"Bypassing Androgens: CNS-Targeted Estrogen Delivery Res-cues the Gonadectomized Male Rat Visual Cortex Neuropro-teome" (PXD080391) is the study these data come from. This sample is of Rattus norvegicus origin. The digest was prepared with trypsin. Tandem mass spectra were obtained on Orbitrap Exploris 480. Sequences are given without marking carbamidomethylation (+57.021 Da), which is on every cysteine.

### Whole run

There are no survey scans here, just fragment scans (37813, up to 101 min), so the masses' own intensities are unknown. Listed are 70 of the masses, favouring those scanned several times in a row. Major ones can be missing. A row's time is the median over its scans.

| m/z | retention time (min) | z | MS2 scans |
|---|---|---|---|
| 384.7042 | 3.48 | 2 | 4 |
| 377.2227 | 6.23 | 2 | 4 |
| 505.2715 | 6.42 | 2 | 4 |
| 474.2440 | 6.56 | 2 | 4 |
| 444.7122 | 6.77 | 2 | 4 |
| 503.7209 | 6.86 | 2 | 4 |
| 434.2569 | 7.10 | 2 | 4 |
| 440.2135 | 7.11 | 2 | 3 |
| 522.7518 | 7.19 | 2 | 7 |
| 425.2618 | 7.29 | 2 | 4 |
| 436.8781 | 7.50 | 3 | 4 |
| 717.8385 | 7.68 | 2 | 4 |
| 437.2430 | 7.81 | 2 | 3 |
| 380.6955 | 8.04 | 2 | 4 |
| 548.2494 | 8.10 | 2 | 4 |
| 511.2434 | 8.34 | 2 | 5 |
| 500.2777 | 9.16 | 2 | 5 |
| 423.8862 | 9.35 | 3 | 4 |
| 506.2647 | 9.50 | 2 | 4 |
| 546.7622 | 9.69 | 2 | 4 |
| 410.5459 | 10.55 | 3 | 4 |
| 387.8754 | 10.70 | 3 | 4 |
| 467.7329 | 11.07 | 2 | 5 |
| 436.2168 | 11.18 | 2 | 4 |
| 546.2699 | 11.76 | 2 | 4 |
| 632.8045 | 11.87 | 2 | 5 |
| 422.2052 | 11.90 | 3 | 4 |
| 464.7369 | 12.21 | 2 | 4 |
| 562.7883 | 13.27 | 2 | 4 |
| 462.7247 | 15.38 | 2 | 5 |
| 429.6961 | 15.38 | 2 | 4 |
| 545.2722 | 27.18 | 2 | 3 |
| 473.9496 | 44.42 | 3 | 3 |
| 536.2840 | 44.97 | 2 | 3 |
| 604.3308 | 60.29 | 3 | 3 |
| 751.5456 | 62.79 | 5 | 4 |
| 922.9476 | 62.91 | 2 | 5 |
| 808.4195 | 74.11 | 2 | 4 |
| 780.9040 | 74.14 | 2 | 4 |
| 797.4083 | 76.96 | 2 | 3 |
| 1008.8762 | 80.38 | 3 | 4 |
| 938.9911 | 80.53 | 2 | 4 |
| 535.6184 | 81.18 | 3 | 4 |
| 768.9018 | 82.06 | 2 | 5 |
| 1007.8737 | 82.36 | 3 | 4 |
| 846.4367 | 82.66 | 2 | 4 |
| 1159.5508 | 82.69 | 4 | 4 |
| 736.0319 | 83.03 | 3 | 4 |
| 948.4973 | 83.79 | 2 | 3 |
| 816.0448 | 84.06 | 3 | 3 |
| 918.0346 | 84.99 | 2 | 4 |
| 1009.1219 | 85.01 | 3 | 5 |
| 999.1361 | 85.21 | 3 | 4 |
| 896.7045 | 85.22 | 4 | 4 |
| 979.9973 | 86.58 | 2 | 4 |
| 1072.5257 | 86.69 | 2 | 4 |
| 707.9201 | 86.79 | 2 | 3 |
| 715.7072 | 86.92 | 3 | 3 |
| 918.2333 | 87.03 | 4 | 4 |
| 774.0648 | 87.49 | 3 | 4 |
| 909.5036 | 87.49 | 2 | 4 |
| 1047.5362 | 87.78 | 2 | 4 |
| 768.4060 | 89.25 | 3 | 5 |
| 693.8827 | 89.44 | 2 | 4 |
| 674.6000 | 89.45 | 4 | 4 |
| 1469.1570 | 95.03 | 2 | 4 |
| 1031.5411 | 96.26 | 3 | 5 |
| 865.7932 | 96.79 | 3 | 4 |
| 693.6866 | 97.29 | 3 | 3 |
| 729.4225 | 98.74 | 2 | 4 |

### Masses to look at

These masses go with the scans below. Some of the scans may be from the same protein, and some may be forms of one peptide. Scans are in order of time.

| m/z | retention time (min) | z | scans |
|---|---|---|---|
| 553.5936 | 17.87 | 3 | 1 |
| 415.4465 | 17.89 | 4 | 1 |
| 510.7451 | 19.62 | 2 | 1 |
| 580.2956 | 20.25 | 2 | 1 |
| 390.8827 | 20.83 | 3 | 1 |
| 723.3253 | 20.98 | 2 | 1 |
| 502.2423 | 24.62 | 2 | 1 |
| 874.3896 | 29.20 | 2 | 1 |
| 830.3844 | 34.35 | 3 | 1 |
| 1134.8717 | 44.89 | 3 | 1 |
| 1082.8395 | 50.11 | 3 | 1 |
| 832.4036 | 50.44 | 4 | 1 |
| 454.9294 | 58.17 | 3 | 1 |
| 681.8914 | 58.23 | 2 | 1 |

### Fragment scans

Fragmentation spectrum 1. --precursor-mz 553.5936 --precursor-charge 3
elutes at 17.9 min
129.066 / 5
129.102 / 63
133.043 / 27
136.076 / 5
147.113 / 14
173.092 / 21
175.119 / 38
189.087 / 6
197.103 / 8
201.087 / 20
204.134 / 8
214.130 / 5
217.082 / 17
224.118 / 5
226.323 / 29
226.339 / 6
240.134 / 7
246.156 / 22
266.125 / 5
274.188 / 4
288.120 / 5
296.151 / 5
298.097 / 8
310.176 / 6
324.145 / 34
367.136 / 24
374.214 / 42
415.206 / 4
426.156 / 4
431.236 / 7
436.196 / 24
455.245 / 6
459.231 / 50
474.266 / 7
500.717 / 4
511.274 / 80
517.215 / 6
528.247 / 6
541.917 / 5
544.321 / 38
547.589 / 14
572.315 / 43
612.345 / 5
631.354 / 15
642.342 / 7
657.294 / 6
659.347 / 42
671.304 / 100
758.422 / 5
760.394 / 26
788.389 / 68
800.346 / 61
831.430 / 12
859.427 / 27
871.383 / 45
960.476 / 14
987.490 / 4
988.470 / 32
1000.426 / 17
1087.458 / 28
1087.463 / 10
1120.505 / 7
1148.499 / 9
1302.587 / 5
Possible peptides: {"GRGSTISEAECHQAR": "confident"}
Annotation:
mz,ion
133.043,C(cam) immonium
173.092,internal EA-CO
175.119,y1
189.087,internal ST
197.103,b2-NH3
201.087,internal EA
214.130,b2
217.082,internal SE
246.156,y2
266.125,internal HQ
288.120,internal SEA
298.097,internal CH
374.214,y3
426.156,internal CHQ
431.236,a5
436.196,y7++
459.231,b5
500.717,y8++
511.274,y4
544.321,a6
547.589,precursor-H2O+++
572.315,b6
631.354,a7
659.347,b7
671.304,y5
760.394,a8
788.389,b8
800.346,y6
831.430,a9
859.427,b9
871.383,y7
960.476,a10
988.470,b10
1000.426,y8
1087.458,y9
1120.505,a11
1148.499,b11

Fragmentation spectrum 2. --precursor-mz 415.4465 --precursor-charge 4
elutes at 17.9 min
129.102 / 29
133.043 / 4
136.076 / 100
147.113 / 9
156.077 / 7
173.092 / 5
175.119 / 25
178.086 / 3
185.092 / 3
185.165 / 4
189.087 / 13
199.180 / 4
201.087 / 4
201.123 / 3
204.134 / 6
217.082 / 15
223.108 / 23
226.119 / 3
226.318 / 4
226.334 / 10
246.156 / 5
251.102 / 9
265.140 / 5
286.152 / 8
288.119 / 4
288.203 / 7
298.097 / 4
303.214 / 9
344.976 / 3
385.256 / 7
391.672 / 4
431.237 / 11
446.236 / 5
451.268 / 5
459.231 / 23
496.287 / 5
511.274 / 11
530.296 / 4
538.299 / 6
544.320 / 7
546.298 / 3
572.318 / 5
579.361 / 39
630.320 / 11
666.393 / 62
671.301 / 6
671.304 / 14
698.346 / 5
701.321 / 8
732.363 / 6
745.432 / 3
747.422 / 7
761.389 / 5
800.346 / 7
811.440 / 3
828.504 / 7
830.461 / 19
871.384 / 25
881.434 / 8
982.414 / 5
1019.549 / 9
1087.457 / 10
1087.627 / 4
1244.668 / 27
Same neutral mass as scan 1, at another charge and at about the same time. Shared peaks include scan 1's b6, y1, y2, y4, y5, y6, y7 and y9.
Possible peptides: {"GRGSTISEAECHQAR": "confident"}
Annotation:
mz,ion
133.043,C(cam) immonium
175.119,y1
246.156,y2
391.672,y6-H2O++
431.237,a5
459.231,b5
511.274,y4
544.320,a6
572.318,b6
671.304,y5
800.346,y6
871.384,y7
982.414,y8-H2O
1087.457,y9

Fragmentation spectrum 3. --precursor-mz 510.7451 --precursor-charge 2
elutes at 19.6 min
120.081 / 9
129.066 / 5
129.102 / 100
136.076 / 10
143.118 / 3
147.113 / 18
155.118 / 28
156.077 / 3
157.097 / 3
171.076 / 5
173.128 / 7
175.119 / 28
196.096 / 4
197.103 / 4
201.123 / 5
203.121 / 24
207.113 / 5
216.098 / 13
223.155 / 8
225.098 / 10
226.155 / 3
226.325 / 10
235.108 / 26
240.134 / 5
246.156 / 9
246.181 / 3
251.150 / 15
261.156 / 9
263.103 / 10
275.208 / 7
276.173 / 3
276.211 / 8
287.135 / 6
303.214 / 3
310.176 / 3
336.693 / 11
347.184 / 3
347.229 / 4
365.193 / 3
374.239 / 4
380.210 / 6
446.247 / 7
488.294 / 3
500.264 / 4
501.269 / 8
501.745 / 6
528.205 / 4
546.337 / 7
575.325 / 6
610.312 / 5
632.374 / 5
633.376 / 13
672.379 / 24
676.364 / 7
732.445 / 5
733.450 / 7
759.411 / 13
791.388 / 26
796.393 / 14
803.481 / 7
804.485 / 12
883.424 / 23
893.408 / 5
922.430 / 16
Possible peptides: {"HSWFCKR": "confident"}
Annotation:
mz,ion
120.081,F immonium
175.119,y1
197.103,a2
225.098,b2
303.214,y2
501.745,precursor-H2O++
610.312,y4
796.393,y5
883.424,y6

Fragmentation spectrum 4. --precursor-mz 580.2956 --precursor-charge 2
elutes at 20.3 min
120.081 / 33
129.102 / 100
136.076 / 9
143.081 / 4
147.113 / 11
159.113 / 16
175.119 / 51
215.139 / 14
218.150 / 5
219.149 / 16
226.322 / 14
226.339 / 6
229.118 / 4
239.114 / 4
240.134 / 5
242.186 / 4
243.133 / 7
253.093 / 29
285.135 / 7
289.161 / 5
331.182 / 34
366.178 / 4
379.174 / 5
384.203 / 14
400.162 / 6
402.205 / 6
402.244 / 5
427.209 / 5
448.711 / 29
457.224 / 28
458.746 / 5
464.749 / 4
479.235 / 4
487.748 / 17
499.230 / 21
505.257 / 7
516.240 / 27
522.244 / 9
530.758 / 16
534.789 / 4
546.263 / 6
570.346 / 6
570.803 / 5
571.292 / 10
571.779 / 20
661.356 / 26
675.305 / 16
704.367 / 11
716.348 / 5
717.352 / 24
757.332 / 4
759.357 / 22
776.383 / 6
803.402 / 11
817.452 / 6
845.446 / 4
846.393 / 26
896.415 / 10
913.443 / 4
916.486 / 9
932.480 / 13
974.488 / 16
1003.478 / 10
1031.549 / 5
Possible peptides: {"VFHDGCLRR": "confident"}
Annotation:
mz,ion
120.081,F immonium
175.119,y1
219.149,a2
253.093,internal HD
285.135,internal FH
331.182,y5++
384.203,b3
400.162,internal FHD
448.711,y7-NH3++
457.224,y7++
499.230,b4
522.244,y8-NH3++
530.758,y8++
571.292,precursor-H2O++
571.779,precursor-NH3++
661.356,y5
759.357,y6-NH3
776.383,y6
896.415,y7-NH3
913.443,y7

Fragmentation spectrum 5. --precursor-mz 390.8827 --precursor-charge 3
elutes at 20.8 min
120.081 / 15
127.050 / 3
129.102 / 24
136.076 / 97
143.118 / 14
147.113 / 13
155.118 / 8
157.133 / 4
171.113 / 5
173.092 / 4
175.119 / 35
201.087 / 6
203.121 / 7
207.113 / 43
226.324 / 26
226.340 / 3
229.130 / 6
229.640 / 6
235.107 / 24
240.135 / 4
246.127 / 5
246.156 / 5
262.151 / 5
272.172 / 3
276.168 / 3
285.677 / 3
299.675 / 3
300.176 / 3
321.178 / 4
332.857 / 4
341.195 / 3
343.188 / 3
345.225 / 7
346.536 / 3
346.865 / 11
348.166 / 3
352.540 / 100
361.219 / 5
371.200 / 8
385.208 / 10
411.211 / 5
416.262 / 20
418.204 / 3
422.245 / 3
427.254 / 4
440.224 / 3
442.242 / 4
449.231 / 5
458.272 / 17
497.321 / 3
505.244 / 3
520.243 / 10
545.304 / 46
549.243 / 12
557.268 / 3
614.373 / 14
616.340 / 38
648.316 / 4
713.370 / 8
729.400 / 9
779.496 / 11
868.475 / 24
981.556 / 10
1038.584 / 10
Possible peptides: {"DGLRDRPSVR": "confident"}
Annotation:
mz,ion
175.119,y1
229.640,y4++
341.195,internal RPS
352.540,y9+++
361.219,y3
385.208,precursor-NH3+++
440.224,b8-H2O++
442.242,b4
449.231,b8++
458.272,y4
557.268,b5
614.373,y5
713.370,b6
729.400,y6
868.475,y7-NH3
981.556,y8-NH3
1038.584,y9-NH3
Probably co-isolated: YAEAVAR (2+), giving b2 235.107, y2 246.156, y3 345.225, y4 416.262, y5 545.304, y6 616.340

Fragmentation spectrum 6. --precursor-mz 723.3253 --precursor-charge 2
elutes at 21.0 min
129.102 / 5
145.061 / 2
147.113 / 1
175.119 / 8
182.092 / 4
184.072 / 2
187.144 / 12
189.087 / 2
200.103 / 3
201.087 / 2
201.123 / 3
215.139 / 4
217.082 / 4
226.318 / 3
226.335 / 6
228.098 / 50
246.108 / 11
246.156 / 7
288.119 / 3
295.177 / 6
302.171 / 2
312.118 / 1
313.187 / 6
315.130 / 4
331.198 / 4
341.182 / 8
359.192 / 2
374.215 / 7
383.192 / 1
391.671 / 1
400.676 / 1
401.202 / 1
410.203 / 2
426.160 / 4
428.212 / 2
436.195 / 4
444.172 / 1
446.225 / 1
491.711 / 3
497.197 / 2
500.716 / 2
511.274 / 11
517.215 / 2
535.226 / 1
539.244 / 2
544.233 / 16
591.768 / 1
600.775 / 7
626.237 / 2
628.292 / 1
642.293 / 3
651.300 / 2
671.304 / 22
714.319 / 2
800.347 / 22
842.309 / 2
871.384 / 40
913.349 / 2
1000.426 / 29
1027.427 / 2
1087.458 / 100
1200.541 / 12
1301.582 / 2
Relative to scan 2, the neutral mass is about 213.12 Da lighter. Shared peaks include that scan's y1, y2, y4, y5, y6, y7 and y9. Shifted by that mass: that scan's b5 to 246.108 (b3 here), b6 to 359.192 (b4 here).
Possible peptides: {"GSTISEAECHQAR": "confident"}
Annotation:
mz,ion
145.061,b2
175.119,y1
187.144,internal TI-CO
189.087,internal ST
200.103,internal QA
201.087,internal EA
201.123,internal IS
215.139,internal TI
217.082,internal SE
228.098,b3-H2O
246.108,b3
246.156,y2
288.119,internal SEA
302.171,internal STI
331.198,a4
341.182,b4-H2O
359.192,b4
374.215,y3
391.671,y6-H2O++
400.676,y6++
401.202,internal ISEA
428.212,b5-H2O
436.195,y7++
446.225,b5
491.711,y8-H2O++
500.716,y8++
511.274,y4
535.226,y9-H2O++
544.233,y9++
591.768,y10-H2O++
600.775,y10++
628.292,b7-H2O
642.293,y11-H2O++
651.300,y11++
671.304,y5
714.319,precursor-H2O++
800.347,y6
871.384,y7
1000.426,y8
1087.458,y9
1200.541,y10
1301.582,y11

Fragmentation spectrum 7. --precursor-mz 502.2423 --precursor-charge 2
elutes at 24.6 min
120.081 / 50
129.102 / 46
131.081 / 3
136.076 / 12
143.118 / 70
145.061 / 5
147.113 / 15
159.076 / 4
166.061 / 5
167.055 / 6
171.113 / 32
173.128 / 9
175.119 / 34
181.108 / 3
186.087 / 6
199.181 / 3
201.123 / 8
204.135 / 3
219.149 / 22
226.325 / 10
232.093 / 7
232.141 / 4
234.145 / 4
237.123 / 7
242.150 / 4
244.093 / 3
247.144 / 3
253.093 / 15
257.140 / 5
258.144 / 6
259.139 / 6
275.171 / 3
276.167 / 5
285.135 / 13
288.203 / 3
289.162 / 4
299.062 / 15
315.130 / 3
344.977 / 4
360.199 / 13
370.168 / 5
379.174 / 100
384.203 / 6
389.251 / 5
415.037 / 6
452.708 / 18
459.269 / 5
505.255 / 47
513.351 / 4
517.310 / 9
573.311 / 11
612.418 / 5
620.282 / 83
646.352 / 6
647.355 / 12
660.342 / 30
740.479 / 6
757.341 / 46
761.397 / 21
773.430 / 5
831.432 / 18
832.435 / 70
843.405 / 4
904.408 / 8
Relative to scan 4, this peptide measures about 156.11 Da lighter. Shared peaks include that scan's b3 and y1. Moved by the same mass, divided by the ion's charge: that scan's y5 to 505.255 (y4 here), y6 to 620.282 (y5 here), y7 to 757.341 (y6 here), y7++ to 379.174 (y6++ here), y8++ to 452.708 (y7++ here).
Possible peptides: {"VFHDGCLR": "confident"}
Annotation:
mz,ion
120.081,F immonium
175.119,y1
219.149,a2
247.144,b2
253.093,internal HD
257.140,internal FH-CO
285.135,internal FH
288.203,y2
370.168,y6-H2O++
379.174,y6++
384.203,b3
452.708,y7++
505.255,y4
620.282,y5
757.341,y6
904.408,y7
Probably co-isolated: SGSLSNVAGGR (2+), giving b2 145.061, b3 232.093, y2 232.141, y3 289.162, y4 360.199, y5 459.269, y6 573.311, y7 660.342, y8 773.430

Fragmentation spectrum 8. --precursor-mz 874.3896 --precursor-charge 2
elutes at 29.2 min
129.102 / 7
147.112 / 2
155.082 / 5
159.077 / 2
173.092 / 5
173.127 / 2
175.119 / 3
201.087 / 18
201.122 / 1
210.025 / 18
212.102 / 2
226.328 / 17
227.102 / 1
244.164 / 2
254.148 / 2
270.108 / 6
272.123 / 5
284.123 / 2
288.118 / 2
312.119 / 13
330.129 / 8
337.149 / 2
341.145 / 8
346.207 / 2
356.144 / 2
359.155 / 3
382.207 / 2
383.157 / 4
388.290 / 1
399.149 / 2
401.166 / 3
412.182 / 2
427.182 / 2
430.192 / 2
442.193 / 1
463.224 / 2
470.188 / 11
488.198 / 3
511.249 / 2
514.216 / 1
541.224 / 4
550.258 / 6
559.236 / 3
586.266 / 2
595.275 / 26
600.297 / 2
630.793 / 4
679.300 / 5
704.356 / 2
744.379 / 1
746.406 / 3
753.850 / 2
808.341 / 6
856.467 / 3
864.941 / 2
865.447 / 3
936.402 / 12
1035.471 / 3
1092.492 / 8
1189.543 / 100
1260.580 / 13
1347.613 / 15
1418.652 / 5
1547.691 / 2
Possible peptides: {"EAEASAPGVQEESSSNR": "confident"}
Annotation:
mz,ion
155.082,internal PG
159.077,internal AS
173.092,a2
175.119,y1
201.087,b2
254.148,internal PGV
270.108,internal EAS-H2O
272.123,internal AEA
288.118,internal EAS
312.119,b3-H2O
330.129,b3
359.155,internal AEAS
382.207,internal PGVQ
383.157,b4-H2O
401.166,b4
463.224,y4
470.188,b5-H2O
488.198,b5
511.249,internal PGVQE
541.224,b6-H2O
550.258,y5
559.236,b6
586.266,y11-H2O++
595.275,y11++
630.793,y12++
679.300,y6
808.341,y7
936.402,y8
1035.471,y9
1092.492,y10
1189.543,y11
1260.580,y12
1347.613,y13
1418.652,y14
1547.691,y15

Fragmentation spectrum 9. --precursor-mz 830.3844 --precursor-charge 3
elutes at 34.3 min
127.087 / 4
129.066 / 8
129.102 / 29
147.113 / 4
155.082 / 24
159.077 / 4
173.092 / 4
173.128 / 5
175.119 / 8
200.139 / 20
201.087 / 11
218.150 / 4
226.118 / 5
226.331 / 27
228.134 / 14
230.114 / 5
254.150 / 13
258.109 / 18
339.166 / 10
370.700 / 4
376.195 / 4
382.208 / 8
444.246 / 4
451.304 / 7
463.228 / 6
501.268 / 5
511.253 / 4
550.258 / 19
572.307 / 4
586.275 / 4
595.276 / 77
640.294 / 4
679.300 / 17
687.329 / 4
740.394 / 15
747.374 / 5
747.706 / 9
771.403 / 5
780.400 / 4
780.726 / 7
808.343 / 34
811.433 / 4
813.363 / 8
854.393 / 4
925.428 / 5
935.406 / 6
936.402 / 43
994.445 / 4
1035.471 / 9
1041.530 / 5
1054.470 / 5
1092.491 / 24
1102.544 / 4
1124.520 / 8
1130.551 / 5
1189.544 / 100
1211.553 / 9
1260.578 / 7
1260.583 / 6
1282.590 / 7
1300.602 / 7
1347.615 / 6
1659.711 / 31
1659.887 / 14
Relative to scan 8, the neutral mass is about 741.37 Da heavier. Shared peaks include scan 8's y7, y8, y9, y10, y11, y11++, y12 and y13. Shifted by that mass: scan 8's b6 to 1300.602 (b12 here).
Possible peptides: {"QVQEEKEAEASAPGVQEESSSNR": "confident"}
Annotation:
mz,ion
127.087,internal PG-CO
155.082,internal PG
159.077,internal AS
173.092,internal EA-CO
175.119,y1
200.139,a2
201.087,internal EA
226.118,internal APG
228.134,b2
230.114,internal ASA
254.150,internal PGV
258.109,internal QE
339.166,b3-NH3
376.195,y3
382.208,internal PGVQ
463.228,y4
511.253,internal PGVQE
550.258,y5
586.275,y11-H2O++
595.276,y11++
640.294,internal PGVQEE
679.300,y6
808.343,y7
854.393,b7-NH3
925.428,b8-NH3
936.402,y8
994.445,y19-NH3++
1035.471,y9
1054.470,b9-NH3
1092.491,y10
1124.520,b10-H2O
1189.544,y11
1211.553,b11-H2O
1260.583,y12
1282.590,b12-H2O
1300.602,b12
1347.615,y13

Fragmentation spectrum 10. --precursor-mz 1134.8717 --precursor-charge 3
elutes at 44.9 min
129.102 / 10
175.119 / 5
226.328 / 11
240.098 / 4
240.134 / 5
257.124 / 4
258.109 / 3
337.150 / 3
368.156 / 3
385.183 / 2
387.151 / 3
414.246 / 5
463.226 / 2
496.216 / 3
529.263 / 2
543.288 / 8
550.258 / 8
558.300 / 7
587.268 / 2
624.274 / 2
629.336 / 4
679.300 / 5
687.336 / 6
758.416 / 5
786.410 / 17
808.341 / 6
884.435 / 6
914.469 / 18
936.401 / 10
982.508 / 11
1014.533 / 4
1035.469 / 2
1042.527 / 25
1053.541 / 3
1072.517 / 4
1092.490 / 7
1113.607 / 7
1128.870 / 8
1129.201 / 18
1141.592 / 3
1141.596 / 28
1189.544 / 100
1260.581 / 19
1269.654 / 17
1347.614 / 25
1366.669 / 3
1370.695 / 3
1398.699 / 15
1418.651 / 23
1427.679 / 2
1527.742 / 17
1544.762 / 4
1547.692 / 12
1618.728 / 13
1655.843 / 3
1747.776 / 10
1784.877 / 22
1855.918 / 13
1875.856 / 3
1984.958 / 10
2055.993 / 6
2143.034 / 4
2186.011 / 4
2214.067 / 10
Against scan 9, this peptide measures about 913.46 Da heavier. The peaks in common include scan 9's y6, y7, y8, y9, y10, y11, y12 and y13. Moved by the same mass: scan 9's b2 to 1141.596 (b11 here), b12 to 2214.067 (b21 here).
Possible peptides: {"RGTVEGSVQQVQEEKEAEASAPGVQEESSSNR": "confident"}
Annotation:
mz,ion
175.119,y1
240.098,internal QE-H2O
257.124,internal QQ
258.109,internal QE
387.151,internal QEE
414.246,b4
463.226,y4
543.288,b5
550.258,y5
679.300,y6
687.336,b7
758.416,a8
786.410,b8
808.341,y7
884.435,b16-NH3++
914.469,b9
936.401,y8
1014.533,a10
1035.469,y9
1042.527,b10
1092.490,y10
1113.607,a11
1128.870,precursor-H2O+++
1129.201,precursor-NH3+++
1141.596,b11
1189.544,y11
1260.581,y12
1269.654,b12
1347.614,y13
1370.695,a13
1398.699,b13
1418.651,y14
1527.742,b14
1547.692,y15
1618.728,y16
1655.843,b15
1747.776,y17
1784.877,b16
1855.918,b17
1875.856,y18
1984.958,b18
2055.993,b19
2143.034,b20
2214.067,b21

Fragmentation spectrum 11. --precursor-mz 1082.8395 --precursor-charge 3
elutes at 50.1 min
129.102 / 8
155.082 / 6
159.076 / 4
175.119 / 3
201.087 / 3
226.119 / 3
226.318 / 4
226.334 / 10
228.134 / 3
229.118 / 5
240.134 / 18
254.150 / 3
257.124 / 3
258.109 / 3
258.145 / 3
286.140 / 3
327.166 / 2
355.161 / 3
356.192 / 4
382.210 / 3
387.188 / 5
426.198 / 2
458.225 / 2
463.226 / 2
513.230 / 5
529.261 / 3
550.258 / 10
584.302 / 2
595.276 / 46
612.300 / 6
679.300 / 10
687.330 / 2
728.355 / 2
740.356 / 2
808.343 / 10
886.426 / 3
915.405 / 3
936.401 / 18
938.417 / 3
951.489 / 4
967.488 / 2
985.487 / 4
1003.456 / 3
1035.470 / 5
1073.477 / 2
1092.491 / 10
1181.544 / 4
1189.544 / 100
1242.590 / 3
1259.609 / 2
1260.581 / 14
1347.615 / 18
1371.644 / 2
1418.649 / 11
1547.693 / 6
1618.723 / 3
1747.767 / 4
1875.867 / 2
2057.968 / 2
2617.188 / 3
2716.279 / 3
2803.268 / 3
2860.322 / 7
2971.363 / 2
Against scan 10, the neutral mass is about 156.10 Da lighter. The peaks in common include scan 10's y11, y12, y13, y14, y15, y16, y17 and y18. Shifted by that mass: that scan's b4 to 258.145 (b3 here), b5 to 387.188 (b4 here), b10 to 886.426 (b9 here), b11 to 985.487 (b10 here), b13 to 1242.590 (b12 here).
Possible peptides: {"GTVEGSVQQVQEEKEAEASAPGVQEESSSNR": "confident"}
Annotation:
mz,ion
155.082,internal PG
159.076,b2
175.119,y1
201.087,internal EA
226.119,internal APG
228.134,internal VQ
229.118,internal VE
240.134,b3-H2O
254.150,internal PGV
257.124,internal QQ
258.109,internal QE
258.145,b3
286.140,internal VEG
327.166,internal ASAP
356.192,internal VQQ
382.210,internal PGVQ
387.188,b4
426.198,b5-H2O
458.225,internal EKEA
463.226,y4
513.230,b6-H2O
550.258,y5
595.276,y11++
612.300,b7-H2O
679.300,y6
740.356,b8-H2O
808.343,y7
886.426,b9
936.401,y8
967.488,b10-H2O
985.487,b10
1035.470,y9
1092.491,y10
1189.544,y11
1242.590,b12
1260.581,y12
1347.615,y13
1371.644,b13
1418.649,y14
1547.693,y15
1618.723,y16
1747.767,y17
1875.867,y18
2057.968,b20
2617.188,y24
2716.279,y25
2860.322,y27
2971.363,y28-H2O

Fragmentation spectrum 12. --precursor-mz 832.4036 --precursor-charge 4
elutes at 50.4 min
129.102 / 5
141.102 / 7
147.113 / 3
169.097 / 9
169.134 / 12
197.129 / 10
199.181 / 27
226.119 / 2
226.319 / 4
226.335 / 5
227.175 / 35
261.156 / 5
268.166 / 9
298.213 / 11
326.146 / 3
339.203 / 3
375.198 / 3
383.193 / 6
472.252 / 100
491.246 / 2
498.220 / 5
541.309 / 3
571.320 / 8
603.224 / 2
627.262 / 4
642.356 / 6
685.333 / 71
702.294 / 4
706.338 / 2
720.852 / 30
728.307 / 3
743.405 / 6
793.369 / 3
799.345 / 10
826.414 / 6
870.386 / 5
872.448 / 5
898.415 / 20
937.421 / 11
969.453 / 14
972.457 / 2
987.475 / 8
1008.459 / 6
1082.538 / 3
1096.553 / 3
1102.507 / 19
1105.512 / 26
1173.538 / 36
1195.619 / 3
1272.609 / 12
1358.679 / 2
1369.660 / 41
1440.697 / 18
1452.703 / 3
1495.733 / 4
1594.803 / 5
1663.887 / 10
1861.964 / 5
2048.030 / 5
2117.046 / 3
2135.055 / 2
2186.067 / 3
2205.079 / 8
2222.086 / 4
Possible peptides: {"RLAEAPSCSVSISHVGPIADSSPAGSSSQSQEK": "probable"}
Annotation:
mz,ion
129.102,y1-H2O
147.113,y1
491.246,y4
541.309,b5
706.338,y6
793.369,y7
826.414,b16++
937.421,y9
972.457,b9
1008.459,y10
1105.512,y11
1358.679,b13
1495.733,b14
1594.803,b15
1861.964,b18
2048.030,b20
2117.046,b21-H2O
2135.055,b21
2205.079,b22-NH3
2222.086,b22

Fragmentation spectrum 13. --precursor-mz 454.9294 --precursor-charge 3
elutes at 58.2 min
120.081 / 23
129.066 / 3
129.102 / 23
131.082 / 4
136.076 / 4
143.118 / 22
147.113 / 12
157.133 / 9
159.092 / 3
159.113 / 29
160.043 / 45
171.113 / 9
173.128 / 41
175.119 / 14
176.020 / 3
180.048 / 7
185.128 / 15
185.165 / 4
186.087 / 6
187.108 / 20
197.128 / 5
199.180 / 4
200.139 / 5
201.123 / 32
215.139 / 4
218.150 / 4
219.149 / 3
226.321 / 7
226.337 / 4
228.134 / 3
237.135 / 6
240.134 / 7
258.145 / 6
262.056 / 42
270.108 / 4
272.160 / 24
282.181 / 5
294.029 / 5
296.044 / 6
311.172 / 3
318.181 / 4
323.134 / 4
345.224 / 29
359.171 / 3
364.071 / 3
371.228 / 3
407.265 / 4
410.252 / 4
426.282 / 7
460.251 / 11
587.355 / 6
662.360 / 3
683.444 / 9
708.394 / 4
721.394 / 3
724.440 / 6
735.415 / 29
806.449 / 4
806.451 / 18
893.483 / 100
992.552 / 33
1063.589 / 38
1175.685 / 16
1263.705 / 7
Possible peptides: {"VSLAVSAFKDGLR": "confident"}
Annotation:
mz,ion
120.081,F immonium
143.118,internal AV-CO
157.133,internal LA-CO
159.113,a2
171.113,internal AV
173.128,internal SL-CO
175.119,y1
185.128,internal LA
187.108,b2
201.123,internal SL
240.134,internal AVS-H2O
258.145,internal AVS
272.160,internal SLA
282.181,b3-H2O
345.224,y3
371.228,b4
460.251,y4
735.415,y6
806.451,y7
893.483,y8
992.552,y9
1063.589,y10
1263.705,y12

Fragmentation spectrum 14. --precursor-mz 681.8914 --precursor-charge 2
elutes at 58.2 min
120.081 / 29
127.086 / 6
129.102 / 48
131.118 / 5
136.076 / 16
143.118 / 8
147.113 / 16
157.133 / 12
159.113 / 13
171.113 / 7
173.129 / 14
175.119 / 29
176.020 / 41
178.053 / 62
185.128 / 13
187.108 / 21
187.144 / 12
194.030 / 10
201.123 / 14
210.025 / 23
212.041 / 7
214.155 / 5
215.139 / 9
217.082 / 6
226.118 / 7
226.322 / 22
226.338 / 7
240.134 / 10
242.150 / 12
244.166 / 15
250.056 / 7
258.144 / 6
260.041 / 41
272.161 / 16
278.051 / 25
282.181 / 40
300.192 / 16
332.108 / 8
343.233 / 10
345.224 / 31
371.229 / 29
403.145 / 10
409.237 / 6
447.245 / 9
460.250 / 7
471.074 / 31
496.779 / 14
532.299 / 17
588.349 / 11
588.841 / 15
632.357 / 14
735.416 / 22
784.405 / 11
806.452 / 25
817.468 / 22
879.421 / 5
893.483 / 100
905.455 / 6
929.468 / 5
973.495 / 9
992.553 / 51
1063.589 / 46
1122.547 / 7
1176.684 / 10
Same neutral mass as scan 13, in a different charge state and at about the same time. Recurring here: that scan's y1, y3, y4, y6, y7, y8, y9 and y10.
Possible peptides: {"VSLAVSAFKDGLR": "confident"}
Annotation:
mz,ion
120.081,F immonium
143.118,internal AV-CO
157.133,internal LA-CO
159.113,a2
171.113,internal AV
173.129,internal SL-CO
175.119,y1
185.128,internal LA
187.108,b2
201.123,internal SL
240.134,internal AVS-H2O
258.144,internal AVS
272.161,internal SLA
282.181,b3-H2O
300.192,b3
343.233,a4
345.224,y3
371.229,b4
447.245,y8++
460.250,y4
496.779,y9++
532.299,y10++
588.349,y5
588.841,y11++
632.357,y12++
735.416,y6
806.452,y7
893.483,y8
992.553,y9
1063.589,y10

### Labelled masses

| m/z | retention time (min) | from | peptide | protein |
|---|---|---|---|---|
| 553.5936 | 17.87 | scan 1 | GRGSTISEAECHQAR | Phf24 |
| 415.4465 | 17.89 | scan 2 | GRGSTISEAECHQAR | Phf24 |
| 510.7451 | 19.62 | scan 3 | HSWFCKR | Phf24 |
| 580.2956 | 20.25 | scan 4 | VFHDGCLRR | Phf24 |
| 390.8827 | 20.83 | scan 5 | DGLRDRPSVR | Phf24 |
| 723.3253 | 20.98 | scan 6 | GSTISEAECHQAR | Phf24 |
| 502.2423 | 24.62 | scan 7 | VFHDGCLR | Phf24 |
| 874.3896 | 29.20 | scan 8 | EAEASAPGVQEESSSNR | Phf24 |
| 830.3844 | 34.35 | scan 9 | QVQEEKEAEASAPGVQEESSSNR | Phf24 |
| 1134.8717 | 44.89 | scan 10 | RGTVEGSVQQVQEEKEAEASAPGVQEESSSNR | Phf24 |
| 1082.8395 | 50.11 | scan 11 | GTVEGSVQQVQEEKEAEASAPGVQEESSSNR | Phf24 |
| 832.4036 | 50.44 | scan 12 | RLAEAPSCSVSISHVGPIADSSPAGSSSQSQEK | Phf24 |
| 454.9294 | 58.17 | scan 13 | VSLAVSAFKDGLR | Phf24 |
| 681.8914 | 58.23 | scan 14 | VSLAVSAFKDGLR | Phf24 |

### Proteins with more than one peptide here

- Scans 1, 2, 3, 4, 5, 6, 7, 8, 9, 10, 11, 12, 13 and 14: 12 peptides of PHD finger protein 24 (Phf24, A0A8I6GMB9). These scans cover residues 17-35, 45-76, 153-161 and 306-359 of its 400 residues.